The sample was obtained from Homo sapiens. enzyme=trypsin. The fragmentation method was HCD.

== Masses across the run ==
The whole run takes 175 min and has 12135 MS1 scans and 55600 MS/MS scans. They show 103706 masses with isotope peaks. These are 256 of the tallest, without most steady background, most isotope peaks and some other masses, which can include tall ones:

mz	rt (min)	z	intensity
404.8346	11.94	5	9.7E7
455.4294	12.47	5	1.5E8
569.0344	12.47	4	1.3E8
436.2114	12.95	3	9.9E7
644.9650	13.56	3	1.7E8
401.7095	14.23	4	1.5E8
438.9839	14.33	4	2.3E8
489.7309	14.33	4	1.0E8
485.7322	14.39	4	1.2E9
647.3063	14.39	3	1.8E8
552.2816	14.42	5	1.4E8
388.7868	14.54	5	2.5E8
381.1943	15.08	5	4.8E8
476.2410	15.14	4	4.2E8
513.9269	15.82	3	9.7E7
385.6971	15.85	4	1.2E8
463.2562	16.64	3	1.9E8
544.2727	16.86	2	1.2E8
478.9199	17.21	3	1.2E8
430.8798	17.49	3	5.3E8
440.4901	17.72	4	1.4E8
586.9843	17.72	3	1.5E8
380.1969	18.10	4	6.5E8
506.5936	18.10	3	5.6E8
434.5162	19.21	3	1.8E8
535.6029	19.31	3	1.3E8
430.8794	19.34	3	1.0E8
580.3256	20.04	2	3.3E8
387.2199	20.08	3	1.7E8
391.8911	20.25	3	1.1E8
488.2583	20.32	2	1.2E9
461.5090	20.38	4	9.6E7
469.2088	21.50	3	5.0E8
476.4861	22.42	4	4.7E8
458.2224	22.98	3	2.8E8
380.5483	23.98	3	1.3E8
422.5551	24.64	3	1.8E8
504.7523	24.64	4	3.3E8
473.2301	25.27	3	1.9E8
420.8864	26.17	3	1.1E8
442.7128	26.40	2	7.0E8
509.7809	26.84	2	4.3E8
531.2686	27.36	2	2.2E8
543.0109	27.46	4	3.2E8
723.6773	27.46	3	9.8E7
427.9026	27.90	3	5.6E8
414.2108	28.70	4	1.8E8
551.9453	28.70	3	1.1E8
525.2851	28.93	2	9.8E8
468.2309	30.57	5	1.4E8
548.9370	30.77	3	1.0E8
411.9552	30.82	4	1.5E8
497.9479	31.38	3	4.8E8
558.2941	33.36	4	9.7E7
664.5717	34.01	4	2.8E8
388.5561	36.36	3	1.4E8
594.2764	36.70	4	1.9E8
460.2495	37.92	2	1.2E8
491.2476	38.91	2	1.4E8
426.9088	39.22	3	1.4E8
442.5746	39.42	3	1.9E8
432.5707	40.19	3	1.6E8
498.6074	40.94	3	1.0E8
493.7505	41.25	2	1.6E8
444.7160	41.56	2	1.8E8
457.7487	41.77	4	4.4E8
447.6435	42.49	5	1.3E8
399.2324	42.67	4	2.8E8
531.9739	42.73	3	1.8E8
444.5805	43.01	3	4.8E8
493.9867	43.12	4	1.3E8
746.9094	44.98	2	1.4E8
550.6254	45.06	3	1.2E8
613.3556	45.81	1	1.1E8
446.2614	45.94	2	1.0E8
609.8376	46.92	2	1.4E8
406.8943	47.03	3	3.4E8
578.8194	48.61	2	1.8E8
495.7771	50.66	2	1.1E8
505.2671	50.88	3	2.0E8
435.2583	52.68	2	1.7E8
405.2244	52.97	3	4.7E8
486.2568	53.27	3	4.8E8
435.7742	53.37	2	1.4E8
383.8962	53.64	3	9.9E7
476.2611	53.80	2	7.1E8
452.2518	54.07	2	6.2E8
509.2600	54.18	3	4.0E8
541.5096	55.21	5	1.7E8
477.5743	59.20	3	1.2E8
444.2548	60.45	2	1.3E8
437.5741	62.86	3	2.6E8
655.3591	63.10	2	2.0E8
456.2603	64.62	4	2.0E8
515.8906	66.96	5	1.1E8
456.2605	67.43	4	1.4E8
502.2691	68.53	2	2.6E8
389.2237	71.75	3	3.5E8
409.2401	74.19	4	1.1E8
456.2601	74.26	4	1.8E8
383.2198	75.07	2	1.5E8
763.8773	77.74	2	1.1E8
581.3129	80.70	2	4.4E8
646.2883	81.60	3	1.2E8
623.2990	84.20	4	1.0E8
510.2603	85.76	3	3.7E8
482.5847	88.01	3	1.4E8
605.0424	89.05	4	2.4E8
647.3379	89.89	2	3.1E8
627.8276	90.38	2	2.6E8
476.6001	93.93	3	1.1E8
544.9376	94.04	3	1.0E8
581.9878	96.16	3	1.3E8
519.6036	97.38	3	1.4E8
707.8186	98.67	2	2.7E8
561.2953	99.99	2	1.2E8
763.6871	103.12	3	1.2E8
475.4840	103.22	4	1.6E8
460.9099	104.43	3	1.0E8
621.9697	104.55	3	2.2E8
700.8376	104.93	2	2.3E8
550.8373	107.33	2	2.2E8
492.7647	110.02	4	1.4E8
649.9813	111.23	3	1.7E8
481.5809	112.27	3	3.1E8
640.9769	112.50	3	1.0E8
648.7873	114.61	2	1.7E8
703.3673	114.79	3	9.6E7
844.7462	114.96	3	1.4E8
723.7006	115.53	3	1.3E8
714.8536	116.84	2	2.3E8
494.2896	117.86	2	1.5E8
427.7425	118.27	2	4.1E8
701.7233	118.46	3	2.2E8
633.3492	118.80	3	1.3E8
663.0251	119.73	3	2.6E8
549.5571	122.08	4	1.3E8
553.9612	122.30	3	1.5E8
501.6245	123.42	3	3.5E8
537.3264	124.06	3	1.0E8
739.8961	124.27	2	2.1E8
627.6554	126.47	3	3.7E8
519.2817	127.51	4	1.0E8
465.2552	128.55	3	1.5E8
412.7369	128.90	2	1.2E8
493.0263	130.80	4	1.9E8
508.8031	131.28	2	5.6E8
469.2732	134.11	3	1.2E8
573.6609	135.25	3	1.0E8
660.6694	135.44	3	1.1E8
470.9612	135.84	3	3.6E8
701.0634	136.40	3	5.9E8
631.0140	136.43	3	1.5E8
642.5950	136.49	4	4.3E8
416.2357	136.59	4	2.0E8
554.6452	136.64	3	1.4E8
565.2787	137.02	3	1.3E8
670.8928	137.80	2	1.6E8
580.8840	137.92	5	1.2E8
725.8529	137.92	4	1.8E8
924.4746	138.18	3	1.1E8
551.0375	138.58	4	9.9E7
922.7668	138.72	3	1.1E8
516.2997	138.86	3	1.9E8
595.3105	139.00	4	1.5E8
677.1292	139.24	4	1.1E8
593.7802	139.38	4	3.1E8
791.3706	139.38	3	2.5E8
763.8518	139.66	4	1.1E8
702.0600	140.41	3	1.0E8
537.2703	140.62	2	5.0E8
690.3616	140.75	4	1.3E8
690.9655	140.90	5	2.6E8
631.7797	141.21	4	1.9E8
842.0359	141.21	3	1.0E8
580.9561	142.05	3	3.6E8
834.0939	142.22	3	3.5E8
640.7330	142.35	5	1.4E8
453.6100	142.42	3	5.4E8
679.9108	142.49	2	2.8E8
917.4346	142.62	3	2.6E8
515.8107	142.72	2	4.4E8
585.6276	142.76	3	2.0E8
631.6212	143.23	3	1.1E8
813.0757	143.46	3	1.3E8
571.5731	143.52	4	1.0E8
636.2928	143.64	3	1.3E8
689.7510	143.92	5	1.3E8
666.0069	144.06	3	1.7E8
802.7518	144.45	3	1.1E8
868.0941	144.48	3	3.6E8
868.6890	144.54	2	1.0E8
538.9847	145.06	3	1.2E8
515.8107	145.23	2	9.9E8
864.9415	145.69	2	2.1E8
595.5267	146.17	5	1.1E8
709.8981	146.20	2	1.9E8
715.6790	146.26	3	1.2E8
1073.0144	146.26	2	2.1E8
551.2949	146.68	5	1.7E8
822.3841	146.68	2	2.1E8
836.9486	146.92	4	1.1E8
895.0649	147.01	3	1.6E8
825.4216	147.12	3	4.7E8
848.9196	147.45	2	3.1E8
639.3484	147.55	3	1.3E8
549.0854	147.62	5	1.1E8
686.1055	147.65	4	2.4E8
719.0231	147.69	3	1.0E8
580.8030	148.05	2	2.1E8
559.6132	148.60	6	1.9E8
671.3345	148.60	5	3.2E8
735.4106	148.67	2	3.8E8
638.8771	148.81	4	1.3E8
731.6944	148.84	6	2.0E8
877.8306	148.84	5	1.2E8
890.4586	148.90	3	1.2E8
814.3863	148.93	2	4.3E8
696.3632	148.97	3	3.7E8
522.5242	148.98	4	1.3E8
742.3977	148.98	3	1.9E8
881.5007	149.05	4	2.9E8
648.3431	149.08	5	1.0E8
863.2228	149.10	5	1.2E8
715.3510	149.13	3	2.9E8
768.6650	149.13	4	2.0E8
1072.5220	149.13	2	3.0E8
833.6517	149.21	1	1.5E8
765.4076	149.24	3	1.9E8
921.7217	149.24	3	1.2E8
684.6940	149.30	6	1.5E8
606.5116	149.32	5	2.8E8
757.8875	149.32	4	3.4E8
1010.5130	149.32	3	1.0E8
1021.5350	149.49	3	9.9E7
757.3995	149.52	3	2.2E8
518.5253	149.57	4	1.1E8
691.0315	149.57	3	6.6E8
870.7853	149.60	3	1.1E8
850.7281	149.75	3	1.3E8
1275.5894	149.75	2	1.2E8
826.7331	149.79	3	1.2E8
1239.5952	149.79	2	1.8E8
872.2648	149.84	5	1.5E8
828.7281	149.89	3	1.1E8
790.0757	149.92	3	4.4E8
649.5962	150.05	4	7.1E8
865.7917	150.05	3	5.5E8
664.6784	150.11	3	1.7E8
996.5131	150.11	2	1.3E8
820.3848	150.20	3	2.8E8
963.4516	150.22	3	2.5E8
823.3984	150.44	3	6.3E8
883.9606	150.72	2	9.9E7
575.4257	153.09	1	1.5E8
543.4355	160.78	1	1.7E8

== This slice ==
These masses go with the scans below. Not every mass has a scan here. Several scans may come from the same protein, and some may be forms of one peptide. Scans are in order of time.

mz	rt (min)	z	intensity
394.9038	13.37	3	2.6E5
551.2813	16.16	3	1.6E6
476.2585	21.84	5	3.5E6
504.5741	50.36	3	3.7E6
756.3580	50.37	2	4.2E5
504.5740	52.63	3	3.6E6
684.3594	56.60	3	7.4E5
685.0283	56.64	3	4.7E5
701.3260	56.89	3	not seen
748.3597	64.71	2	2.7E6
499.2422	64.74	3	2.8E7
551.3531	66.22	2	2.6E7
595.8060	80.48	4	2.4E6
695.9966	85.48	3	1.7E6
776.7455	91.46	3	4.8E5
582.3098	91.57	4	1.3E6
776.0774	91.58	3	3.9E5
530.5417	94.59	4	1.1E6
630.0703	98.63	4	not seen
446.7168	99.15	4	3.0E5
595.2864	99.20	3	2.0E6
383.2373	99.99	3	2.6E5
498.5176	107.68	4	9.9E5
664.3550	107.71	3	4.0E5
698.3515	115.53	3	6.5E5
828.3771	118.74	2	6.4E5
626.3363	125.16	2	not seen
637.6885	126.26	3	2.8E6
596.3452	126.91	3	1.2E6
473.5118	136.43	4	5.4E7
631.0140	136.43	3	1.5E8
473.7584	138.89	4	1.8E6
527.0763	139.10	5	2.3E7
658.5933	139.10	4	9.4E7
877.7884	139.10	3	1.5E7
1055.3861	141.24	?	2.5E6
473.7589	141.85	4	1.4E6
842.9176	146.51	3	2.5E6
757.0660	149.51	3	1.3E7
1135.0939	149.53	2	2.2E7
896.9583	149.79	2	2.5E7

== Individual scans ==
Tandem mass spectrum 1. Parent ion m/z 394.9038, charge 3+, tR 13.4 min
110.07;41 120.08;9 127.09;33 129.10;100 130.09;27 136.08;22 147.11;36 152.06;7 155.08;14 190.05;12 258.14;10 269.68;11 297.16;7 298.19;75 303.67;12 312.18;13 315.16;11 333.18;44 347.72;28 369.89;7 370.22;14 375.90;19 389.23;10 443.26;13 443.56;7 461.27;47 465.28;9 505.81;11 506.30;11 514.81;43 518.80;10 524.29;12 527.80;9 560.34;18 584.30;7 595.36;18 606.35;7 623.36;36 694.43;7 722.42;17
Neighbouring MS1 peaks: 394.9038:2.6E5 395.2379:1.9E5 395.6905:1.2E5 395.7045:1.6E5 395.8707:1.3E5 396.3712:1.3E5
Peak labels: a2 = 127.09, y1-H2O = 129.10, y1-NH3 = 130.09, y1 = 147.11, b2 = 155.08, y2-H2O = 258.14, b6-NH3++ = 303.67, b6++ = 312.18, y3-H2O = 315.16, y3 = 333.18, VRN internal = 370.22, y10+++ = 375.90, precursor-NH3+++ = 389.23, y4-H2O = 443.26, y4 = 461.27, y8++ = 465.28, y9-H2O++ = 505.81, y9-NH3++ = 506.30, y9++ = 514.81, b10++ = 518.80, b5 = 524.29, y5 = 560.34, a6 = 595.36, b6 = 623.36, a7 = 694.43, b7 = 722.42
Peptide: GPVRNVVKGEK (prob. 0.99)
Source protein: Tropomodulin-2 (TMOD2, Q9NZR1)

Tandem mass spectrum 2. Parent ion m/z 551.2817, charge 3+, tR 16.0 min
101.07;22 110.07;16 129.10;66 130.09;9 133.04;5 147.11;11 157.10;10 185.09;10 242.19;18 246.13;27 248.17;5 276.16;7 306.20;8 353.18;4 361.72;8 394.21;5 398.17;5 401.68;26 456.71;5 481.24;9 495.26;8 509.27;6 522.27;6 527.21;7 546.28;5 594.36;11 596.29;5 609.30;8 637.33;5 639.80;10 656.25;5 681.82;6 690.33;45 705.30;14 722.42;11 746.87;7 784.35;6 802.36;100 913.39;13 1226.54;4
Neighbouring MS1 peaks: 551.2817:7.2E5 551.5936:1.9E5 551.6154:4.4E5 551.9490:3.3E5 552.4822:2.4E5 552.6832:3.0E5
Peak labels: Q immonium = 101.07, y1-H2O = 129.10, y1-NH3 = 130.09, y1 = 147.11, SP-CO internal = 157.10, SP internal = 185.09, b2 = 242.19, y2 = 276.16, SPPA internal = 353.18, b7++ = 361.72, PPAQ internal = 394.21, PGNE internal = 398.17, y7++ = 401.68, y8-H2O++ = 456.71, PPAQQ internal = 522.27, PGNEE internal = 527.21, b6 = 594.36, PGNEEE internal = 656.25, b7 = 722.42, y7 = 802.36, y8-NH3 = 913.39
Peptide: LKSPPAQQPGNEEEK (prob. 0.99)
Source protein: Isoform 2 of PDZ domain-containing protein 4 (PDZD4, Q76G19-2) (or a close relative)

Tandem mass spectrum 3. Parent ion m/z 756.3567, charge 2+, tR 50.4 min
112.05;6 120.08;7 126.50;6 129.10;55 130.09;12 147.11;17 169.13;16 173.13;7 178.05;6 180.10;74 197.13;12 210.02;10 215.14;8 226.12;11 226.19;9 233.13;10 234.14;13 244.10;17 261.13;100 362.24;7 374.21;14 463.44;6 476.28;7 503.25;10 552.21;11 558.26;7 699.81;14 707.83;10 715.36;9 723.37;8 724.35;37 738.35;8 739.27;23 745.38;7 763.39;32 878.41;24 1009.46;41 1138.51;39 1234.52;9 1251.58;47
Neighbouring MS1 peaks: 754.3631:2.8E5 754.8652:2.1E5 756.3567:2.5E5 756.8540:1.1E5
Peak labels: y1-H2O = 129.10, y1-NH3 = 130.09, y1 = 147.11, b2-CH4SO = 197.13, a2 = 233.13, y2 = 234.14, b2 = 261.13, y3 = 362.24, b3 = 374.21, y4 = 476.28, b4 = 503.25, y12++ = 699.81, precursor-CH4SO++ = 724.35, y7-H2O = 745.38, y7 = 763.39, y8 = 878.41, y9 = 1009.46, y10 = 1138.51, y11 = 1251.58
Peptide: LM(+15.99)IEMDGTENKSK (prob. 0.99)
Source protein: Alpha-enolase (ENO1, P06733)

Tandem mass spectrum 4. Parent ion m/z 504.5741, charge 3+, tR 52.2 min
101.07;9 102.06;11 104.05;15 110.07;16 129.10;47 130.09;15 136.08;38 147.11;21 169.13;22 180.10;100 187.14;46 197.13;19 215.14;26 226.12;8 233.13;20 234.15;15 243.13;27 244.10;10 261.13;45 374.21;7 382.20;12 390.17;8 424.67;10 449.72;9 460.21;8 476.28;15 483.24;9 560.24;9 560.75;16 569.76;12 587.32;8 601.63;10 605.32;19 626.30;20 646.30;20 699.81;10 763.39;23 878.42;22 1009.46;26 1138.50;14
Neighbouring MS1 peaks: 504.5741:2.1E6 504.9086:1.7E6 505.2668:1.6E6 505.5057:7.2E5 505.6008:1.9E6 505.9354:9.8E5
The same neutral mass as scan 3, at another charge, but 2 min later. The peaks in common include scan 3's y1, y2, y4, y7, y8, y9, y10 and y12++.
Peak labels: E immonium = 102.06, M immonium = 104.05, y1-H2O = 129.10, y1-NH3 = 130.09, y1 = 147.11, b2-CH4SO = 197.13, IE-CO internal = 215.14, a2 = 233.13, y2 = 234.15, IE internal = 243.13, b2 = 261.13, b3 = 374.21, y7++ = 382.20, M(+15.99)IE internal = 390.17, y4 = 476.28, precursor-CH4SO+++ = 483.24, y10-H2O++ = 560.75, y10++ = 569.76, y5-H2O = 587.32, y5 = 605.32, y11++ = 626.30, y12++ = 699.81, y7 = 763.39, y8 = 878.42, y9 = 1009.46, y10 = 1138.50
Peptide: LM(+15.99)IEMDGTENKSK (prob. 0.99)
Source protein: Alpha-enolase (ENO1, P06733)

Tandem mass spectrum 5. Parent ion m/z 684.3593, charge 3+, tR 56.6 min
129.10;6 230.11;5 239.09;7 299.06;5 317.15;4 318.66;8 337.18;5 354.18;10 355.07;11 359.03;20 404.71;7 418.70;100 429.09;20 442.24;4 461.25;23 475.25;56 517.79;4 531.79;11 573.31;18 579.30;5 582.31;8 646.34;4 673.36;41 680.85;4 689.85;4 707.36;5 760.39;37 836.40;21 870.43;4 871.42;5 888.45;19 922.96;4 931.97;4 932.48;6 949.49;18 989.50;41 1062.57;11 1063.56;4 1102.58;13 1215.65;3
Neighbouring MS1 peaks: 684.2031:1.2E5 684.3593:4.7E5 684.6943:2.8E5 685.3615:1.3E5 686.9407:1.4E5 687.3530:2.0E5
Peak labels: y1-H2O = 129.10, b7++ = 461.25, b8++ = 517.79, b9-H2O++ = 573.31, b9++ = 582.31, b10++ = 646.34
Peptide: RVRTM(+15.99)FNLEQLEELEK (prob. 0.90)
Source protein: Homeobox protein notochord (NOTO, A8MTQ0)

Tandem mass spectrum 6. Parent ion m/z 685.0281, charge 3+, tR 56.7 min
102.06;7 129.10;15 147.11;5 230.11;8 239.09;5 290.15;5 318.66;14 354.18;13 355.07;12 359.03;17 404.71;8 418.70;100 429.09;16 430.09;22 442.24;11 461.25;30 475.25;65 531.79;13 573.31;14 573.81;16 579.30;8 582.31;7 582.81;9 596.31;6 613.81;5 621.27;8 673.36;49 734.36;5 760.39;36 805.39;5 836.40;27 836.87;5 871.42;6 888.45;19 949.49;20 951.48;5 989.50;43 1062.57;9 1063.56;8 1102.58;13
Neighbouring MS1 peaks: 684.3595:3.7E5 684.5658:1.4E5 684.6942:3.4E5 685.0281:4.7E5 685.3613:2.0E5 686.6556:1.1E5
Peak labels: E immonium = 102.06, y1-H2O = 129.10, y1 = 147.11, b7++ = 461.25, b9-H2O++ = 573.31, b9-H2O++ isotope = 573.81, b9++ = 582.31, b9++ isotope = 582.81, y10-H2O++ = 613.81, y6 = 760.39, y7 = 888.45
Peptide: RVRTM(+15.99)FNLEQLEELEK with an M+2 precursor (prob. 0.40) or anything else (prob. 0.60)
Source protein: Homeobox protein notochord (NOTO, A8MTQ0), if the peptide is right

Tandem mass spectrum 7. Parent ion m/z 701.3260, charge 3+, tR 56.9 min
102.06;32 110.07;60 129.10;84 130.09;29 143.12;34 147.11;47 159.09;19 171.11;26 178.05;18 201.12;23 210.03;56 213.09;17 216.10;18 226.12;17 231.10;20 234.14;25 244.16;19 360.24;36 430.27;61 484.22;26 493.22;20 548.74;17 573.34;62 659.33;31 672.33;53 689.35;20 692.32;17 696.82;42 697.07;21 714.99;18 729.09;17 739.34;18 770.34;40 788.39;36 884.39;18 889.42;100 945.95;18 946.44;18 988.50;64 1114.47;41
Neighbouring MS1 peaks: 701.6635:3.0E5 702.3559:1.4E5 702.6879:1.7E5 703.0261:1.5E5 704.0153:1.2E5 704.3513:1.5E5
Peak labels: E immonium = 102.06, H immonium = 110.07, y1-H2O = 129.10, y1-NH3 = 130.09, a2 = 143.12, y1 = 147.11, b2 = 171.11, VT internal = 201.12, DP internal = 213.09, NT internal = 216.10, TE internal = 231.10, y2 = 234.14, y4 = 430.27, b9-H2O++ = 484.22, b9++ = 493.22, b10-H2O++ = 548.74, y6 = 659.33, b7 = 770.34, y7 = 788.39, b8 = 884.39, y8 = 889.42, y9 = 988.50, b10 = 1114.47
Peptide: AVSM(+15.99)HEVNTEVTENDPVSK (prob. 0.99)
Source protein: Sodium/calcium exchanger 1 (SLC8A1, P32418)

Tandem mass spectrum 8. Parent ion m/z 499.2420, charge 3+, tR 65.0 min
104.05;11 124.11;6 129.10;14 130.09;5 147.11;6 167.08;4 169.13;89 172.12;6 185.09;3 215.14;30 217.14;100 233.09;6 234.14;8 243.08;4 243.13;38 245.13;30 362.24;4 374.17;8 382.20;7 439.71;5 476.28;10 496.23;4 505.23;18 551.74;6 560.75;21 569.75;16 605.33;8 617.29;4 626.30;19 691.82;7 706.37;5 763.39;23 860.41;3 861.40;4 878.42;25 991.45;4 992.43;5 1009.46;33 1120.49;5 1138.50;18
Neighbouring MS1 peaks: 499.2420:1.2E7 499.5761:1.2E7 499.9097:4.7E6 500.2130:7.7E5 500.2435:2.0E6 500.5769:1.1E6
Against scan 3, this peptide measures about 15.99 Da lighter. The peaks in common include that scan's y1, y2, y3, y4, y7, y8, y9 and y10. Shifted by that mass, divided by the ion's charge: that scan's b2 to 245.13, y12++ to 691.82.
Peak labels: M immonium = 104.05, y1-H2O = 129.10, y1-NH3 = 130.09, y1 = 147.11, IE-CO internal = 215.14, a2 = 217.14, y2 = 234.14, IE internal = 243.13, b2 = 245.13, y3 = 362.24, MIE internal = 374.17, y7++ = 382.20, y8++ = 439.71, y4 = 476.28, y9-H2O++ = 496.23, y9++ = 505.23, y10-H2O++ = 560.75, y10++ = 569.75, y5 = 605.33, y11-H2O++ = 617.29, y11++ = 626.30, y12++ = 691.82, y6 = 706.37, y7 = 763.39, y8-H2O = 860.41, y8-NH3 = 861.40, y8 = 878.42, y9-H2O = 991.45, y9-NH3 = 992.43, y9 = 1009.46, y10-H2O = 1120.49, y10 = 1138.50
Peptide: LMIEMDGTENKSK (prob. 0.99)
Source protein: Alpha-enolase (ENO1, P06733)

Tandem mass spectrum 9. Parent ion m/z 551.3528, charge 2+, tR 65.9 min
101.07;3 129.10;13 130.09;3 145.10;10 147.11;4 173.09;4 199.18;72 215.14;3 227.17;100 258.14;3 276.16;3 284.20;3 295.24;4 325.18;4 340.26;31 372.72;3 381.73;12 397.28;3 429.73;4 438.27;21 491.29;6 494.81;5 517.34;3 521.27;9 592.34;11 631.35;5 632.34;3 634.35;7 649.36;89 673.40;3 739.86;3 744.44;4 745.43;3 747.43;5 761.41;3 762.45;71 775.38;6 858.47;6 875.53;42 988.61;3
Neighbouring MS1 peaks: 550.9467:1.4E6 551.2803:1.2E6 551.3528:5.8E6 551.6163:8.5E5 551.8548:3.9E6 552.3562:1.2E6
Peak labels: y1-H2O = 129.10, y1-NH3 = 130.09, y1 = 147.11, a2 = 199.18, b2 = 227.17, IIG internal = 284.20, y6++ = 325.18, b3 = 340.26, y7-H2O++ = 372.72, y7++ = 381.73, LIIG internal = 397.28, y8++ = 438.27, y4 = 491.29, y9++ = 494.81, y5 = 592.34, y6-H2O = 631.35, y6 = 649.36, y7-H2O = 744.44, y7 = 762.45, y8 = 875.53, y9 = 988.61
Peptide: LLIIGTTSRK (prob. 0.99)
Source protein: Vesicle-fusing ATPase (NSF, P46459)

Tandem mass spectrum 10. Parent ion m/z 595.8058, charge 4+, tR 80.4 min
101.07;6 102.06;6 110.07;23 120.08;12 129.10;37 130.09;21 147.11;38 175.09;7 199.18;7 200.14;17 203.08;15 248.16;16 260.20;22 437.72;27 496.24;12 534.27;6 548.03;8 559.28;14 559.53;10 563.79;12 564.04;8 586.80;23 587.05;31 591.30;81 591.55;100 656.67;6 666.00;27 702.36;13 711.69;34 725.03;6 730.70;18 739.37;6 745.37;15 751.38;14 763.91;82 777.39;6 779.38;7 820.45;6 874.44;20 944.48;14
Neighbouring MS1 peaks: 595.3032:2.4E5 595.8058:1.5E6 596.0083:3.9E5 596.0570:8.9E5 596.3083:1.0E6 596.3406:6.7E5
Peak labels: a1 = 102.06, H immonium = 110.07, y1-H2O = 129.10, y1-NH3 = 130.09, y1 = 147.11, y2 = 248.16, b12+++ = 496.24, precursor-H2O++++ = 591.30, precursor-NH3++++ = 591.55, b17+++ = 666.00, b18+++ = 711.69, b19+++ = 745.37
Peptide: EEEERRIAEMGRPILGEHTK (prob. 0.60) or anything else (prob. 0.40)
Source protein: Sodium/calcium exchanger 1 (SLC8A1, P32418), if the peptide is right

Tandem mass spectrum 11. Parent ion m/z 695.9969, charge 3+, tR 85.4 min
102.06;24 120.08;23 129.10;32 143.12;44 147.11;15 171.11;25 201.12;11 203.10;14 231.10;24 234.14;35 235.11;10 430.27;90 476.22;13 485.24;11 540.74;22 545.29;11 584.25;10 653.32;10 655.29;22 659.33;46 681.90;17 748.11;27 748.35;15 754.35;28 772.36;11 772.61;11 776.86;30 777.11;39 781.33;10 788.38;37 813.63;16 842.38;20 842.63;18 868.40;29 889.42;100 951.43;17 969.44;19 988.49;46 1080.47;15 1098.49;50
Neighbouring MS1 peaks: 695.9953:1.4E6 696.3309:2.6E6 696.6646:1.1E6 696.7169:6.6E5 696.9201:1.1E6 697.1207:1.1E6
Against scan 7, this peptide measures about 15.99 Da lighter. The peaks in common include scan 7's b2, y1, y2, y4, y6, y7, y8 and y9. Moved by the same mass: scan 7's b7 to 754.35, b8 to 868.40, b10 to 1098.49.
Peak labels: E immonium = 102.06, y1-H2O = 129.10, a2 = 143.12, y1 = 147.11, b2 = 171.11, VT internal = 201.12, TE-CO internal = 203.10, TE internal = 231.10, y2 = 234.14, y4 = 430.27, b9-H2O++ = 476.22, b10-H2O++ = 540.74, y5 = 545.29, b6 = 655.29, y6 = 659.33, b7 = 754.35, y14-NH3++ = 772.36, y7 = 788.38, b8 = 868.40, y8 = 889.42, b9-H2O = 951.43, b9 = 969.44, y9 = 988.49, b10-H2O = 1080.47, b10 = 1098.49
Peptide: AVSMHEVNTEVTENDPVSK (prob. 0.99)
Source protein: Sodium/calcium exchanger 1 (SLC8A1, P32418)

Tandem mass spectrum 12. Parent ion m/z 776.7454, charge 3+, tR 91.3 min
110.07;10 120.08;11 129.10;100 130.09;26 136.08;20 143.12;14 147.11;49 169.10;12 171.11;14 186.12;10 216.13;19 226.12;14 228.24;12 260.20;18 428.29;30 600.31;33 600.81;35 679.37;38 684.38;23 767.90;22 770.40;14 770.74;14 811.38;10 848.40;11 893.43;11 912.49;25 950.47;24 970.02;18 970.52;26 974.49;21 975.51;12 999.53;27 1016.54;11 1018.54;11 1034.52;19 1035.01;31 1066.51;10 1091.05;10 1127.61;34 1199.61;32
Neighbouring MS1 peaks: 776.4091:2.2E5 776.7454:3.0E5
Peak labels: y1-H2O = 129.10, y1-NH3 = 130.09, a2 = 143.12, y1 = 147.11, PA internal = 169.10, b2 = 171.11, SK internal = 216.13, PQ internal = 226.12, y2 = 260.20, y4 = 428.29, y11++ = 600.31, y11++ isotope = 600.81, y6-NH3 = 684.38, precursor-NH3+++ = 770.40, b16++ = 893.43, b8 = 912.49, y9 = 974.49, b9 = 999.53, b10 = 1127.61, y11 = 1199.61
Peptide: GLELRSQQSKPQDASC(+57.02)LPALK with an M+2 precursor (prob. 0.90)
Source protein: Presequence protease, mitochondrial (PITRM1, Q5JRX3)

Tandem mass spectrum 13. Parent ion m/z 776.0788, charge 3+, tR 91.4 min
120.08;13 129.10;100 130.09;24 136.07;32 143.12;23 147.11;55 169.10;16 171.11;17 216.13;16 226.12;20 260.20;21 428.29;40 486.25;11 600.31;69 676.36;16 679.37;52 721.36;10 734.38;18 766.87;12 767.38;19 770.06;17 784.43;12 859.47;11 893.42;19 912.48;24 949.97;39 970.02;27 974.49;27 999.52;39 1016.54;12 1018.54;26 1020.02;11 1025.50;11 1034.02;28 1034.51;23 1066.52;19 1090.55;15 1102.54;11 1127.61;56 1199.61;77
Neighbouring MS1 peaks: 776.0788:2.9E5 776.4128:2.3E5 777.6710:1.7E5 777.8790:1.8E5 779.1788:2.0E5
Peak labels: y1-H2O = 129.10, y1-NH3 = 130.09, a2 = 143.12, y1 = 147.11, PA internal = 169.10, b2 = 171.11, SK internal = 216.13, PQ internal = 226.12, y2 = 260.20, y4 = 428.29, y11++ = 600.31, y18+++ = 676.36, b13++ = 734.38, b7 = 784.43, y8 = 859.47, b16++ = 893.42, b8 = 912.48, b17++ = 949.97, y9 = 974.49, b9 = 999.52, b19-NH3++ = 1025.50, b19++ = 1034.02, b20++ = 1090.55, y10 = 1102.54, b10 = 1127.61, y11 = 1199.61
Peptide: GLELRSQQSKPQDASC(+57.02)LPALK (prob. 0.99)
Source protein: Presequence protease, mitochondrial (PITRM1, Q5JRX3)

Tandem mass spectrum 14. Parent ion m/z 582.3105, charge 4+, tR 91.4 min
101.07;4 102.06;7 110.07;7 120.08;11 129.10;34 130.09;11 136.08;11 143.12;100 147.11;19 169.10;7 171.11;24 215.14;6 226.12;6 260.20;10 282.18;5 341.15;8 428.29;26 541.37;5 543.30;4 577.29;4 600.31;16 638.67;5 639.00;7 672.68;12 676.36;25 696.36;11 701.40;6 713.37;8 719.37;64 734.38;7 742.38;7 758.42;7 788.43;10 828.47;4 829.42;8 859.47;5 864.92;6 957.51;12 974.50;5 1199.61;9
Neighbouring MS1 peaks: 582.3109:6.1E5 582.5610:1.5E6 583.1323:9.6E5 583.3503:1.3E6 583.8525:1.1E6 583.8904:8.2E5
Same neutral mass as scan 13, at another charge and at about the same time. Shared peaks include scan 13's y1, y2, y4, y8, y9, y11, y11++ and y18+++.
Peak labels: Q immonium = 101.07, E immonium = 102.06, y1-H2O = 129.10, y1-NH3 = 130.09, a2 = 143.12, y1 = 147.11, PA internal = 169.10, b2 = 171.11, PQ internal = 226.12, y2 = 260.20, LPA internal = 282.18, PQD internal = 341.15, y4 = 428.29, y5 = 541.37, y11++ = 600.31, y17+++ = 638.67, y17+++ isotope = 639.00, y18+++ = 676.36, y6 = 701.40, y19+++ = 719.37, b13++ = 734.38, y7 = 788.43, y8 = 859.47, y9 = 974.50, y11 = 1199.61
Peptide: GLELRSQQSKPQDASC(+57.02)LPALK (prob. 0.99)
Source protein: Presequence protease, mitochondrial (PITRM1, Q5JRX3)

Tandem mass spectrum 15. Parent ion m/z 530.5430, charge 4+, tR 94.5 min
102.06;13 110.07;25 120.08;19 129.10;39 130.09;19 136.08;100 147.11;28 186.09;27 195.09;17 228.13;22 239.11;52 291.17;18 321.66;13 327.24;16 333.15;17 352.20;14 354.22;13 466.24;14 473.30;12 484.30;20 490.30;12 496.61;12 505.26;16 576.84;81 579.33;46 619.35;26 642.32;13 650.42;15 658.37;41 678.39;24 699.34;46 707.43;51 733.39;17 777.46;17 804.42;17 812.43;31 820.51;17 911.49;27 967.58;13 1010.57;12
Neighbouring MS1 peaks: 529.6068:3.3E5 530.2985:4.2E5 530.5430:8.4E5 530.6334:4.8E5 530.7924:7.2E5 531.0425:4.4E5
Peak labels: E immonium = 102.06, H immonium = 110.07, F immonium = 120.08, y1-H2O = 129.10, y1-NH3 = 130.09, Y immonium = 136.08, y1 = 147.11, NA internal = 186.09, b3 = 327.24, GQF internal = 333.15, y6++ = 354.22, y8++ = 484.30, b4 = 490.30, y10++ = 576.84, b5 = 619.35, y11++ = 658.37, y6 = 707.43, b6 = 733.39, b7 = 804.42, y7 = 820.51, y8 = 967.58
Peptide: KVVYENAYGQFIGPHRIK (prob. 0.99)
Source protein: Thioredoxin reductase 1, cytoplasmic (TXNRD1, Q16881)

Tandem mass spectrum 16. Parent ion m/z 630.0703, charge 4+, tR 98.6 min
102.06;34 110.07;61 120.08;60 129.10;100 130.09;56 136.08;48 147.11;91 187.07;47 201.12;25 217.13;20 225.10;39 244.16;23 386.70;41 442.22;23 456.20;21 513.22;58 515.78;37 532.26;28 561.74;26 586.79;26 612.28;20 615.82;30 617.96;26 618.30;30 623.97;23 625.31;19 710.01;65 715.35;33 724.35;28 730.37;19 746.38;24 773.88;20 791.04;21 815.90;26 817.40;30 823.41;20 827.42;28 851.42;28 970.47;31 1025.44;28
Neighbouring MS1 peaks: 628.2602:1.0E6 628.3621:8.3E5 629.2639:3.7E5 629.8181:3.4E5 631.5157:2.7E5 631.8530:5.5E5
Peak labels: H immonium = 110.07, y1-H2O = 129.10, y1-NH3 = 130.09, y1 = 147.11, b7++ = 386.70, y7++ = 442.22, b11++ = 586.79, precursor-H2O++++ = 625.31, b20+++ = 710.01, b14-H2O++ = 715.35, b14++ = 724.35, y6 = 746.38, b15++ = 773.88, b16++ = 817.40, y8 = 970.47
Peptide: RSLRGSDALSETSSVSHIEDLEK with an M+1 precursor (prob. 0.90)
Source protein: Pyridoxal-dependent decarboxylase domain-containing protein 1 (PDXDC1, Q6P996)

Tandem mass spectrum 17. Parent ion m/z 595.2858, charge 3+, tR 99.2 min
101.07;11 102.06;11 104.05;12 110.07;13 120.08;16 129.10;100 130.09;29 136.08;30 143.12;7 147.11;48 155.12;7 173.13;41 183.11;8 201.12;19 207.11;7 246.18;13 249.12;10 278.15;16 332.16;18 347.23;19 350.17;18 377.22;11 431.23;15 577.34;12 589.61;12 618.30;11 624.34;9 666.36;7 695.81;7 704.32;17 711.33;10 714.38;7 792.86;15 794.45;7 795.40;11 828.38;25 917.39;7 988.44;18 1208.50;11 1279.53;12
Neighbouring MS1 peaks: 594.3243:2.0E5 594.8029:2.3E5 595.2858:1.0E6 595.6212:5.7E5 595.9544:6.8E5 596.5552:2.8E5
Peak labels: M immonium = 104.05, F immonium = 120.08, y1-H2O = 129.10, y1-NH3 = 130.09, Y immonium = 136.08, y1 = 147.11, b2-NH3 = 183.11, y2 = 278.15, y3 = 377.22, precursor-NH3+++ = 589.61, y9++ = 618.30, b11-NH3++ = 695.81, b11++ = 704.32, y11++ = 711.33, y12++ = 792.86, y13++ = 828.38
Peptide: KAYADFYRNYDVMK (prob. 0.99)
Source protein: Cytochrome c oxidase subunit 6C (COX6C, P09669)

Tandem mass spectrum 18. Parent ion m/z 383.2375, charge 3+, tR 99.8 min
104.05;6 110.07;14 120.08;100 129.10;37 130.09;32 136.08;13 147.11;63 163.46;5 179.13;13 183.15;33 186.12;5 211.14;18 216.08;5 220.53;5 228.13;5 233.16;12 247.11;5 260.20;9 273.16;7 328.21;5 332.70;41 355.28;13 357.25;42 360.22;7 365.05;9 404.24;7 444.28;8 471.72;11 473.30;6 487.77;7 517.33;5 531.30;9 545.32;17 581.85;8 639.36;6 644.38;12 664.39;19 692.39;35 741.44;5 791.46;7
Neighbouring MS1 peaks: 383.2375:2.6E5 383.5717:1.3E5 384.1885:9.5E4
Peak labels: F immonium = 120.08, y1-H2O = 129.10, y1-NH3 = 130.09, y1 = 147.11, y3++ = 179.13, PI-CO internal = 183.15, PI internal = 211.14, a2 = 233.16, y2 = 260.20, b4++ = 273.16, y3 = 357.25, y7++ = 444.28, a4 = 517.33, RQFV internal = 531.30, b4 = 545.32, a5 = 664.39, b5 = 692.39, b6 = 791.46
Peptide: FIRQFVPIK (prob. 0.99)
Source protein: Thioredoxin reductase 1, cytoplasmic (TXNRD1, Q16881)

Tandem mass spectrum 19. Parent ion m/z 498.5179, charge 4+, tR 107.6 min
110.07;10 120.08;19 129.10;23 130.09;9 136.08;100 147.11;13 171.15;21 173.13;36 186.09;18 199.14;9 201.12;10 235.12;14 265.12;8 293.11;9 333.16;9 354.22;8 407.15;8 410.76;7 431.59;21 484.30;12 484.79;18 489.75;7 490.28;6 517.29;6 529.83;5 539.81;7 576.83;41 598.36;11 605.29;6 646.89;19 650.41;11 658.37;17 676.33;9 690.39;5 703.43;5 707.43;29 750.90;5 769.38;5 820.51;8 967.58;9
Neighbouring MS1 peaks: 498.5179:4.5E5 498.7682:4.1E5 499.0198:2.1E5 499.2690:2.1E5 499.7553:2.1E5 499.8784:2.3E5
Compared with scan 15, this peptide measures about 128.10 Da lighter. Shared peaks include that scan's y1, y6, y6++, y7, y8, y8++, y10++ and y11++. Moved by the same mass: that scan's b3 to 199.14 (b2 here), b6 to 605.29 (b5 here), b7 to 676.33 (b6 here).
Peak labels: H immonium = 110.07, F immonium = 120.08, y1-H2O = 129.10, y1-NH3 = 130.09, Y immonium = 136.08, y1 = 147.11, a2 = 171.15, NA internal = 186.09, b2 = 199.14, PH internal = 235.12, YE-CO internal = 265.12, YE internal = 293.11, GQF internal = 333.16, y6++ = 354.22, YEN internal = 407.15, y7++ = 410.76, y8++ = 484.30, y9-NH3++ = 539.81, y10++ = 576.83, b5 = 605.29, y5 = 650.41, y11++ = 658.37, b6 = 676.33, y6 = 707.43, y13++ = 750.90, y7 = 820.51, y8 = 967.58
Peptide: VVYENAYGQFIGPHRIK (prob. 0.99)
Source protein: Thioredoxin reductase 1, cytoplasmic (TXNRD1, Q16881)

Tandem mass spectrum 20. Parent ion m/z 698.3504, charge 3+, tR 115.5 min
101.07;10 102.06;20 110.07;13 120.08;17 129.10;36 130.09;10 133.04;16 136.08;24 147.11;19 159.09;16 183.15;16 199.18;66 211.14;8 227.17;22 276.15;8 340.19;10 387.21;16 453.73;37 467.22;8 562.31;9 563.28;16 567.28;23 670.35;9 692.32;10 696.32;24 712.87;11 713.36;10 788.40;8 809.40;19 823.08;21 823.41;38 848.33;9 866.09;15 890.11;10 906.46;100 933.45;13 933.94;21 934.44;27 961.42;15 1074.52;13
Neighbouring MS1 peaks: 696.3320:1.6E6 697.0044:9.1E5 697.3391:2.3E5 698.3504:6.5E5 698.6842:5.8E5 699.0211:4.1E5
Peak labels: Q immonium = 101.07, E immonium = 102.06, y1-H2O = 129.10, y1-NH3 = 130.09, C(cam) immonium = 133.04, Y immonium = 136.08, y1 = 147.11, LP-CO internal = 183.15, a2 = 199.18, LP internal = 211.14, b2 = 227.17, y2 = 276.15, PLE internal = 340.19, b3 = 387.21, y7++ = 453.73, y4 = 567.28, y5 = 696.32, y14++ = 788.40, y6 = 809.40, y7 = 906.46, y16++ = 933.94, y16++ isotope = 934.44
Peptide: IIC(+57.02)MGAKENGLPLEYQEK (prob. 0.99)
Source protein: Gamma-glutamylcyclotransferase (GGCT, O75223)

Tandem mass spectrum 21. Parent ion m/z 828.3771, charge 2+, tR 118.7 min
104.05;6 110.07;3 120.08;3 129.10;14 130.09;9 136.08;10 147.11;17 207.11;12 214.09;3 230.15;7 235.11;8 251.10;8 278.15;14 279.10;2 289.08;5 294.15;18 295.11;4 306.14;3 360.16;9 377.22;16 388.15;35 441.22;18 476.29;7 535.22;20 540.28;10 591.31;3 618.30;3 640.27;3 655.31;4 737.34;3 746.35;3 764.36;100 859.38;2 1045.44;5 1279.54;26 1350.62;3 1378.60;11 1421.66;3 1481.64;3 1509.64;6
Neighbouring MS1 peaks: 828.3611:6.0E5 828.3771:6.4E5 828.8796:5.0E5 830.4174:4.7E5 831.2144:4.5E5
Against scan 17, the neutral mass is about 128.10 Da lighter. The peaks in common include scan 17's y1, y2, y3 and y9++. Shifted by that mass, divided by the ion's charge: scan 17's b11++ to 640.27 (b10++ here).
Peak labels: M immonium = 104.05, F immonium = 120.08, y1-H2O = 129.10, y1-NH3 = 130.09, Y immonium = 136.08, y1 = 147.11, a2 = 207.11, b2 = 235.11, y2 = 278.15, b3 = 306.14, y3 = 377.22, y9++ = 618.30, b10++ = 640.27, y5 = 655.31, b10 = 1279.54, y10 = 1350.62, b11 = 1378.60, y11 = 1421.66, a12 = 1481.64, b12 = 1509.64
Peptide: AYADFYRNYDVMK (prob. 0.99)
Source protein: Cytochrome c oxidase subunit 6C (COX6C, P09669)

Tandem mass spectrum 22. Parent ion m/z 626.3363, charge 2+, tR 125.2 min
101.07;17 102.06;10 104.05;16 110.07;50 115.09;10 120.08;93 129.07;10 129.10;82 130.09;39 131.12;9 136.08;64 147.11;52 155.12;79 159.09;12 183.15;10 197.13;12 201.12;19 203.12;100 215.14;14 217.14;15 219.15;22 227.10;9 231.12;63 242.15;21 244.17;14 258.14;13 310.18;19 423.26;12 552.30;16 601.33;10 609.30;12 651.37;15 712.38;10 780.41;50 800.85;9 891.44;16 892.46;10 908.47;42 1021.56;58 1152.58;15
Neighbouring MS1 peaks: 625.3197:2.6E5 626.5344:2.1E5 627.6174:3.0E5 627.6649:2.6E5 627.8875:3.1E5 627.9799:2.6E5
Peak labels: Q immonium = 101.07, E immonium = 102.06, M immonium = 104.05, y1-H2O = 129.10, y1-NH3 = 130.09, Y immonium = 136.08, y1 = 147.11, a2 = 203.12, b2 = 231.12, LQ internal = 242.15, y2 = 310.18, y3 = 423.26, y4 = 552.30, y5 = 651.37, y6 = 780.41, y7-NH3 = 891.44, y7 = 908.47, y8 = 1021.56
Peptide: VMLQEVELYK (prob. 0.99)
Source protein: Isoform 2 of PDZ domain-containing protein 4 (PDZD4, Q76G19-2)

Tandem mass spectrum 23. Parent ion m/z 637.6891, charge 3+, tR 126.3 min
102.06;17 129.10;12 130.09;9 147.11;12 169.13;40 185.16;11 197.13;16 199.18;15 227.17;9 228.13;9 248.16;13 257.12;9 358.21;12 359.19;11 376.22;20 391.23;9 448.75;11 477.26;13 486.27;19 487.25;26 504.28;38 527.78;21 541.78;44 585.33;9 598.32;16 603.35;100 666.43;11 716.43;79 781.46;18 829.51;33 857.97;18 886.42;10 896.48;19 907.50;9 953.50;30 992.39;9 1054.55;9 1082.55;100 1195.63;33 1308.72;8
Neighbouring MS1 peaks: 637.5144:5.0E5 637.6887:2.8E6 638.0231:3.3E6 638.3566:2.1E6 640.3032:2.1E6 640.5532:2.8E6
Peak labels: E immonium = 102.06, y1-H2O = 129.10, y1-NH3 = 130.09, y1 = 147.11, a2 = 169.13, b2 = 197.13, LL-CO internal = 199.18, LL internal = 227.17, VQ internal = 228.13, y2 = 248.16, QQ internal = 257.12, y3-H2O = 358.21, y3-NH3 = 359.19, y3 = 376.22, b7++ = 391.23, b8++ = 448.75, b9++ = 477.26, y4-H2O = 486.27, y4-NH3 = 487.25, y4 = 504.28, b10++ = 541.78, y5-H2O = 585.33, b11++ = 598.32, y5 = 603.35, b6 = 666.43, y6 = 716.43, b7 = 781.46, y7 = 829.51, y15++ = 857.97, b8 = 896.48, y16++ = 907.50, b9 = 953.50, a10 = 1054.55, b10 = 1082.55, b11 = 1195.63, b12 = 1308.72
Peptide: PVTRVLDDGELLVQQTK (prob. 0.99)
Source protein: Vesicle-fusing ATPase (NSF, P46459)

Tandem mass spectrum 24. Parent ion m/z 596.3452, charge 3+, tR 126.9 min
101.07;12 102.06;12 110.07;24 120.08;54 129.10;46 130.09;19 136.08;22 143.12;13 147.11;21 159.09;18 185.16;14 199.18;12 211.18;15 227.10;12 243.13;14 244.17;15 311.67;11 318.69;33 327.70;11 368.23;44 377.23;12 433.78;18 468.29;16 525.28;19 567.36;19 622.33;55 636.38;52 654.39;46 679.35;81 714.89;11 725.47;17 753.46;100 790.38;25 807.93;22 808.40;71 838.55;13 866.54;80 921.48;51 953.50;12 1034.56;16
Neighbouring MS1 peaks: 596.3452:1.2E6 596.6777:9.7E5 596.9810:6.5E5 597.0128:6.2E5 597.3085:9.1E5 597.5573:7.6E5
Peak labels: E immonium = 102.06, H immonium = 110.07, y1-H2O = 129.10, y1-NH3 = 130.09, y1 = 147.11, LE internal = 243.13, y6++ = 311.67, b6-H2O++ = 318.69, b6++ = 327.70, b7-H2O++ = 368.23, b7++ = 377.23, b8++ = 433.78, b4 = 468.29, y5 = 525.28, b5 = 567.36, y6 = 622.33, b6-H2O = 636.38, b6 = 654.39, y7 = 679.35, a7 = 725.47, b7 = 753.46, y8-H2O = 790.38, y8 = 808.40, a8 = 838.55, b8 = 866.54, y9 = 921.48, y10 = 1034.56
Peptide: RTPLVSVLLEGPPHSGK (prob. 0.99)
Source protein: Vesicle-fusing ATPase (NSF, P46459)

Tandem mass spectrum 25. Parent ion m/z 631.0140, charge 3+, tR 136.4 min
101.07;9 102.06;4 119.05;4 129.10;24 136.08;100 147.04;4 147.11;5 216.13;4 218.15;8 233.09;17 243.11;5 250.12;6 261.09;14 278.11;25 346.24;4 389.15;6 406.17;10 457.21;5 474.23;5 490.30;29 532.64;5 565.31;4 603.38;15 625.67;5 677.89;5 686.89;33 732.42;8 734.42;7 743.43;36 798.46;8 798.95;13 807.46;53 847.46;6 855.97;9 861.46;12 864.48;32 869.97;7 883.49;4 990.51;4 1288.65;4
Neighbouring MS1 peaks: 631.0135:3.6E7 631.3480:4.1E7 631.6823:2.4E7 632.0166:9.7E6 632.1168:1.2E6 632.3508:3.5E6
Peak labels: Q immonium = 101.07, E immonium = 102.06, y1-H2O = 129.10, Y immonium = 136.08, y1 = 147.11, SK internal = 216.13, y2 = 218.15, NQ internal = 243.11, a2 = 250.12, b2-NH3 = 261.09, b2 = 278.11, y3 = 346.24, b3-NH3 = 389.15, b3 = 406.17, y5 = 490.30, y6 = 603.38, y12-H2O++ = 677.89, y12++ = 686.89, y7 = 732.42, y13++ = 743.43, y14-H2O++ = 798.46, y14-NH3++ = 798.95, y14++ = 807.46, y15-NH3++ = 855.97, y8 = 861.46, y15++ = 864.48, y9 = 990.51, b10 = 1288.65
Peptide: YNQLLRIEEELGSKAK (prob. 0.99)
Source protein: Alpha-enolase (ENO1, P06733)

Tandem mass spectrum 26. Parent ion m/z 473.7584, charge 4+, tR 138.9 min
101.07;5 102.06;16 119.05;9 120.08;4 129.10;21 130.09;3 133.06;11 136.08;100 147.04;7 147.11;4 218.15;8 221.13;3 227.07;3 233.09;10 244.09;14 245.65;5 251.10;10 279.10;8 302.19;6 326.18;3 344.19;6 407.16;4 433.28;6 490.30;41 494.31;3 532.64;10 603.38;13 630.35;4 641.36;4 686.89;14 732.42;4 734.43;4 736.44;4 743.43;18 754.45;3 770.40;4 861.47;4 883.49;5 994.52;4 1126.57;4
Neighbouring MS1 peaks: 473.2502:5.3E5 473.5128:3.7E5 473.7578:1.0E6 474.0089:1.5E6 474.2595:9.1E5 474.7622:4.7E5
Relative to scan 25, this peptide measures about 0.98 Da heavier. The peaks in common include scan 25's y1, y2, y5, y6, y7, y8, y12++ and y13++. Shifted by that mass: scan 25's b2 to 279.10, b3 to 407.16.
Peak labels: Q immonium = 101.07, E immonium = 102.06, y1-H2O = 129.10, y1-NH3 = 130.09, Y immonium = 136.08, y1 = 147.11, y2 = 218.15, N(+0.98)Q internal = 244.09, y5++ = 245.65, a2 = 251.10, b2 = 279.10, y6++ = 302.19, GSKA internal = 344.19, b3 = 407.16, y4 = 433.28, y5 = 490.30, y6 = 603.38, y11++ = 630.35, y12++ = 686.89, y7 = 732.42, y13-H2O++ = 734.43, y13++ = 743.43, y8 = 861.47
Peptide: YN(+0.98)QLLRIEEELGSKAK (prob. 0.98)
Source protein: Alpha-enolase (ENO1, P06733)

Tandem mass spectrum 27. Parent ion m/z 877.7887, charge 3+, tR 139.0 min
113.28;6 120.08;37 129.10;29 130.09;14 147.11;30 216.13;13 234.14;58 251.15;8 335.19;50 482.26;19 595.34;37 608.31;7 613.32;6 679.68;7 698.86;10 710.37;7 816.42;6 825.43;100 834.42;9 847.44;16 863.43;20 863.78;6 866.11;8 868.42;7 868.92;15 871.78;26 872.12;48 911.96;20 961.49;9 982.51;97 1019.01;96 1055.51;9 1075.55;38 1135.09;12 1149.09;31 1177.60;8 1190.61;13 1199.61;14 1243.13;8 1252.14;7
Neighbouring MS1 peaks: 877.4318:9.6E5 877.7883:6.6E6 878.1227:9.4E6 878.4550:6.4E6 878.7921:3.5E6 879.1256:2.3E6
Peak labels: F immonium = 120.08, y1-H2O = 129.10, y1-NH3 = 130.09, y1 = 147.11, y2-H2O = 216.13, y2 = 234.14, b2 = 251.15, y3 = 335.19, y4 = 482.26, y5 = 595.34, b10++ = 613.32, b12++ = 698.86, y6 = 710.37, y15-H2O++ = 816.42, y15++ = 825.43, b15++ = 847.44, precursor-H2O+++ = 871.78, precursor-NH3+++ = 872.12, b16++ = 911.96, b17++ = 961.49, b8 = 982.51, b18++ = 1019.01, b19++ = 1075.55, b20++ = 1149.09, b21-H2O++ = 1190.61, b21++ = 1199.61, b22++ = 1243.13
Peptide: IHAREIFDSRGNPTVEVDLFTSK (prob. 0.99)
Source protein: Alpha-enolase (ENO1, P06733)

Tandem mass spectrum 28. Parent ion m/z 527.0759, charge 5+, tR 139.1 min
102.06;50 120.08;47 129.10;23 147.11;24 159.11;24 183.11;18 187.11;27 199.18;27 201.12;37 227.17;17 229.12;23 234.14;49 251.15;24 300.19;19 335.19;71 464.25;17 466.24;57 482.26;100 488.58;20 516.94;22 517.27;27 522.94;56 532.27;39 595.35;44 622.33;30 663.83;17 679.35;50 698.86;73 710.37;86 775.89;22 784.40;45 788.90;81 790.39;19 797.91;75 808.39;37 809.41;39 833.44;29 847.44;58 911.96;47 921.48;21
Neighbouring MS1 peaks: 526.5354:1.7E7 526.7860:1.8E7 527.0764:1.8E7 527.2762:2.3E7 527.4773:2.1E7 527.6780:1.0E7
The same neutral mass as scan 27, at another charge and at about the same time. Shared peaks include scan 27's b15++, b16++, y1, y2, y3, y4, y5 and y6.
Peak labels: E immonium = 102.06, F immonium = 120.08, y1-H2O = 129.10, y1 = 147.11, TV-H2O internal = 183.11, TV internal = 201.12, VE internal = 229.12, y2 = 234.14, b2 = 251.15, y3 = 335.19, y4-H2O = 464.25, b12+++ = 466.24, y4 = 482.26, b14+++ = 532.27, y5 = 595.35, b12++ = 698.86, y6 = 710.37, b14-H2O++ = 788.90, b14++ = 797.91, b15++ = 847.44, b16++ = 911.96
Peptide: IHAREIFDSRGNPTVEVDLFTSK (prob. 0.99)
Source protein: Alpha-enolase (ENO1, P06733)
Probably co-isolated: NSDRTPLVSVLLEGPPHSGK, charge 4, m/z 526.54; its peaks: y6 = 622.33, y7 = 679.35, b7 = 784.40, y8 = 808.39, y9 = 921.48

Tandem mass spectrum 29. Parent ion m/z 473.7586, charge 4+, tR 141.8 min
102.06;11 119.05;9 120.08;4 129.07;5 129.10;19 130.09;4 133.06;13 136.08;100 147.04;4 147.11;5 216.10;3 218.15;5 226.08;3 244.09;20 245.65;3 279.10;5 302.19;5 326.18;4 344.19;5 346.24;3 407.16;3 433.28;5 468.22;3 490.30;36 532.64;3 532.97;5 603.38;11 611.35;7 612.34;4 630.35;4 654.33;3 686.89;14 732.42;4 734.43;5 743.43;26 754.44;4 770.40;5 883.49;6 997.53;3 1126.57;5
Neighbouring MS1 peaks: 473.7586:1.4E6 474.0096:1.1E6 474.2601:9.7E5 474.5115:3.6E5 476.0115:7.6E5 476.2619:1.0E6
Same precursor as scan 26, but 3 min later. Shared peaks include scan 26's y5, y5++, y6, y6++, y7, y11++, y12++ and y13++.
Peak labels: E immonium = 102.06, y1-H2O = 129.10, y1-NH3 = 130.09, Y immonium = 136.08, y1 = 147.11, N(+0.98)Q-CO internal = 216.10, y2 = 218.15, N(+0.98)Q internal = 244.09, y5++ = 245.65, b2 = 279.10, y6++ = 302.19, GSKA internal = 344.19, y3 = 346.24, b3 = 407.16, y4 = 433.28, y5 = 490.30, y6 = 603.38, y11++ = 630.35, y12++ = 686.89, y7 = 732.42, y13-H2O++ = 734.43, y13++ = 743.43
Peptide: YN(+0.98)QLLRIEEELGSKAK (prob. 0.98)
Source protein: Alpha-enolase (ENO1, P06733)

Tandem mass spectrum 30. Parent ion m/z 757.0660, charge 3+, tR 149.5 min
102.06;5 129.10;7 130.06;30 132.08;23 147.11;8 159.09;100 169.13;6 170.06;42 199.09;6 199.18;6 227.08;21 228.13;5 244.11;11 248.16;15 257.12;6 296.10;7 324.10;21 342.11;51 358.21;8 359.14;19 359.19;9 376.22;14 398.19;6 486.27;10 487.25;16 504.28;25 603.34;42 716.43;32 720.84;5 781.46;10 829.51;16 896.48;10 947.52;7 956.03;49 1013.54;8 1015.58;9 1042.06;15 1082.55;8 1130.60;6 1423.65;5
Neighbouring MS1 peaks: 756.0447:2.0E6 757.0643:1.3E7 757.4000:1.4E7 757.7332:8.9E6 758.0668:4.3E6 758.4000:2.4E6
Compared with scan 23, this peptide measures about 358.13 Da heavier. The peaks in common include scan 23's y1, y2, y3, y4, y5, y6 and y7. Shifted by that mass, divided by the ion's charge: that scan's b10++ to 720.84 (b13++ here).
Peak labels: E immonium = 102.06, y1-H2O = 129.10, y1 = 147.11, W immonium = 159.09, VQ internal = 228.13, b2 = 244.11, y2 = 248.16, QQ internal = 257.12, y3-H2O = 358.21, b3 = 359.14, y3-NH3 = 359.19, y3 = 376.22, b7-NH3++ = 398.19, y4-H2O = 486.27, y4-NH3 = 487.25, y4 = 504.28, y5 = 603.34, y6 = 716.43, b13++ = 720.84, y7 = 829.51, y17-NH3++ = 947.52, y17++ = 956.03, y18++ = 1013.54, y9 = 1015.58, y19++ = 1042.06, y10 = 1130.60, b13-NH3 = 1423.65
Peptide: WGDPVTRVLDDGELLVQQTK (prob. 0.99)
Source protein: Vesicle-fusing ATPase (NSF, P46459)

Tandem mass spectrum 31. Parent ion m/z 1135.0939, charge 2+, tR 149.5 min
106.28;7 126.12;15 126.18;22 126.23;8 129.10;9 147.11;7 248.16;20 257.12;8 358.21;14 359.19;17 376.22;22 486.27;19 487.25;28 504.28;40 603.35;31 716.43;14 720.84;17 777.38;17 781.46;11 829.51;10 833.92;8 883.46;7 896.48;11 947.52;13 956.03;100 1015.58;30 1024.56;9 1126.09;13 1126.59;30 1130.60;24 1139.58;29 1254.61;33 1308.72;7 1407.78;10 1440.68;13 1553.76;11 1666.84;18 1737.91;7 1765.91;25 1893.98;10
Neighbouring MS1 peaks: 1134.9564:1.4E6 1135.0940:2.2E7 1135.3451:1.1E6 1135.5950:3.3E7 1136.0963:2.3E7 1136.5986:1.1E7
The same neutral mass as scan 30, in a different charge state and at about the same time. Recurring here: that scan's y3, y4, y5, y6, y7, y9, y10 and y17++.
Peak labels: y1-H2O = 129.10, y1 = 147.11, y2 = 248.16, QQ internal = 257.12, y3-H2O = 358.21, y3-NH3 = 359.19, y3 = 376.22, y4-H2O = 486.27, y4-NH3 = 487.25, y4 = 504.28, y5 = 603.35, y6 = 716.43, b13++ = 720.84, b14++ = 777.38, y7 = 829.51, b15++ = 833.92, b16++ = 883.46, y17-NH3++ = 947.52, y17++ = 956.03, y9 = 1015.58, b9 = 1024.56, precursor-H2O++ = 1126.09, precursor-NH3++ = 1126.59, y10 = 1130.60, b10 = 1139.58, b11 = 1254.61, b13 = 1440.68, b14 = 1553.76, b15 = 1666.84, a16 = 1737.91, b16 = 1765.91, b17 = 1893.98
Peptide: WGDPVTRVLDDGELLVQQTK (prob. 0.99)
Source protein: Vesicle-fusing ATPase (NSF, P46459)

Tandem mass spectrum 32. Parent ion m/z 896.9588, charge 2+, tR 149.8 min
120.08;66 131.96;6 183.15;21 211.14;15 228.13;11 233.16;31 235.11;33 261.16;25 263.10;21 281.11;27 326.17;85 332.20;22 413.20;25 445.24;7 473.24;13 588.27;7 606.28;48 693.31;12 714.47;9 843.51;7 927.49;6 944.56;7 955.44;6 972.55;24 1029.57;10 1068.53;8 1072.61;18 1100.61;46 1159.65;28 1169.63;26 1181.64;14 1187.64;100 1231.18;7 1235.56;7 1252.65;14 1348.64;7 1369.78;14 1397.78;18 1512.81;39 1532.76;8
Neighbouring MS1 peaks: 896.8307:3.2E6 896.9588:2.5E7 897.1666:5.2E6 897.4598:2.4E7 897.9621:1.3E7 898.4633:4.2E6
Peak labels: F immonium = 120.08, PL-CO internal = 183.15, PL internal = 211.14, a2 = 233.16, b2 = 261.16, y2-H2O = 263.10, y2 = 281.11, PLD internal = 326.17, b3 = 332.20, SPLD internal = 413.20, PLDF internal = 473.24, y5-H2O = 588.27, y5 = 606.28, y6 = 693.31, b6 = 714.47, b7 = 843.51, a8 = 944.56, b8 = 972.55, b9 = 1029.57, a10 = 1072.61, b10 = 1100.61, a11 = 1159.65, b11-H2O = 1169.63, b11 = 1187.64, y11 = 1235.56, y12 = 1348.64, a13 = 1369.78, b13 = 1397.78, b14 = 1512.81, y14 = 1532.76
Peptide: FLALLREEGASPLDFD (prob. 0.99)
Source protein: Vesicle-fusing ATPase (NSF, P46459)

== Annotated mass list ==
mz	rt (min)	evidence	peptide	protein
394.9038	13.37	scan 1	GPVRNVVKGEK	TMOD2
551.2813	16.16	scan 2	LKSPPAQQPGNEEEK	PDZD4 (or a close relative)
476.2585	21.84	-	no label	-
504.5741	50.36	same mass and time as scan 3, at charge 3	LM(+15.99)IEMDGTENKSK	ENO1
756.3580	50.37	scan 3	LM(+15.99)IEMDGTENKSK	ENO1
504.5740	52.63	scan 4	LM(+15.99)IEMDGTENKSK	ENO1
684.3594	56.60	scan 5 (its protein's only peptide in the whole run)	RVRTM(+15.99)FNLEQLEELEK	NOTO (rests on one peptide)
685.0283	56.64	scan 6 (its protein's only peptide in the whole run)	RVRTM(+15.99)FNLEQLEELEK with an M+2 precursor (only a guess)	NOTO, if the peptide is right (rests on one peptide)
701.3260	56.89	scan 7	AVSM(+15.99)HEVNTEVTENDPVSK	SLC8A1
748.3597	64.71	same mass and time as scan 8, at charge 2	LMIEMDGTENKSK	ENO1
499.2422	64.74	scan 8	LMIEMDGTENKSK	ENO1
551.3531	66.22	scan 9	LLIIGTTSRK	NSF
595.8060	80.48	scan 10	EEEERRIAEMGRPILGEHTK (uncertain)	SLC8A1, if the peptide is right
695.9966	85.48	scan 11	AVSMHEVNTEVTENDPVSK	SLC8A1
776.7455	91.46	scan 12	GLELRSQQSKPQDASC(+57.02)LPALK with an M+2 precursor	PITRM1
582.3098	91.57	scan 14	GLELRSQQSKPQDASC(+57.02)LPALK	PITRM1
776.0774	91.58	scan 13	GLELRSQQSKPQDASC(+57.02)LPALK	PITRM1
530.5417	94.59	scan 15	KVVYENAYGQFIGPHRIK	TXNRD1
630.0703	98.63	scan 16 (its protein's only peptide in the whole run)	RSLRGSDALSETSSVSHIEDLEK with an M+1 precursor	PDXDC1 (rests on one peptide)
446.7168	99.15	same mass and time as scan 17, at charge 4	KAYADFYRNYDVMK	COX6C
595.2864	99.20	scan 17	KAYADFYRNYDVMK	COX6C
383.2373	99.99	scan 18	FIRQFVPIK	TXNRD1
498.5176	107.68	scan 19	VVYENAYGQFIGPHRIK	TXNRD1
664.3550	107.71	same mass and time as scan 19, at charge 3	VVYENAYGQFIGPHRIK	TXNRD1
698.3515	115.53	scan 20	IIC(+57.02)MGAKENGLPLEYQEK	GGCT
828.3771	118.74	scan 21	AYADFYRNYDVMK	COX6C
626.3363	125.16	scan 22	VMLQEVELYK	PDZD4
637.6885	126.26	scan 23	PVTRVLDDGELLVQQTK	NSF
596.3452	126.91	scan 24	RTPLVSVLLEGPPHSGK	NSF
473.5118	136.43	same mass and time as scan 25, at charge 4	YNQLLRIEEELGSKAK	ENO1
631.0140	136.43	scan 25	YNQLLRIEEELGSKAK	ENO1
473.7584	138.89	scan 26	YN(+0.98)QLLRIEEELGSKAK	ENO1
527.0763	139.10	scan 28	IHAREIFDSRGNPTVEVDLFTSK	ENO1
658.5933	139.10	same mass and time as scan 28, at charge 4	IHAREIFDSRGNPTVEVDLFTSK	ENO1
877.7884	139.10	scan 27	IHAREIFDSRGNPTVEVDLFTSK	ENO1
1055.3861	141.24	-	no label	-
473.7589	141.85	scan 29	YN(+0.98)QLLRIEEELGSKAK	ENO1
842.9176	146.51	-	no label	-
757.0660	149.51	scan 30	WGDPVTRVLDDGELLVQQTK	NSF
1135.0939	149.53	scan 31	WGDPVTRVLDDGELLVQQTK	NSF
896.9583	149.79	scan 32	FLALLREEGASPLDFD	NSF

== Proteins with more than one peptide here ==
- Scans 2 and 22: 2 peptides of Isoform 2 of PDZ domain-containing protein 4 (PDZD4, Q76G19-2). These scans cover residues 17-26 and 138-152 of its 660 residues. 1 of the peptides could also come from a close relative.
- Scans 3, 4, 8, 25, 26, 27, 28 and 29: 3 peptides of Alpha-enolase (ENO1, P06733). These scans cover residues 6-28, 93-105 and 407-422 of its 434 residues.
- Scans 9, 23, 24, 30, 31 and 32: 5 peptides of Vesicle-fusing ATPase (NSF, P46459). These scans cover residues 510-529, 533-549, 640-649 and 729-744 of its 744 residues.
- Scans 15, 18 and 19: 3 peptides of Thioredoxin reductase 1, cytoplasmic (TXNRD1, Q16881). These scans cover residues 274-291 and 397-405 of its 649 residues.
- Scans 17 and 21: 2 peptides of Cytochrome c oxidase subunit 6C (COX6C, P09669). These scans cover residues 47-60 of its 75 residues.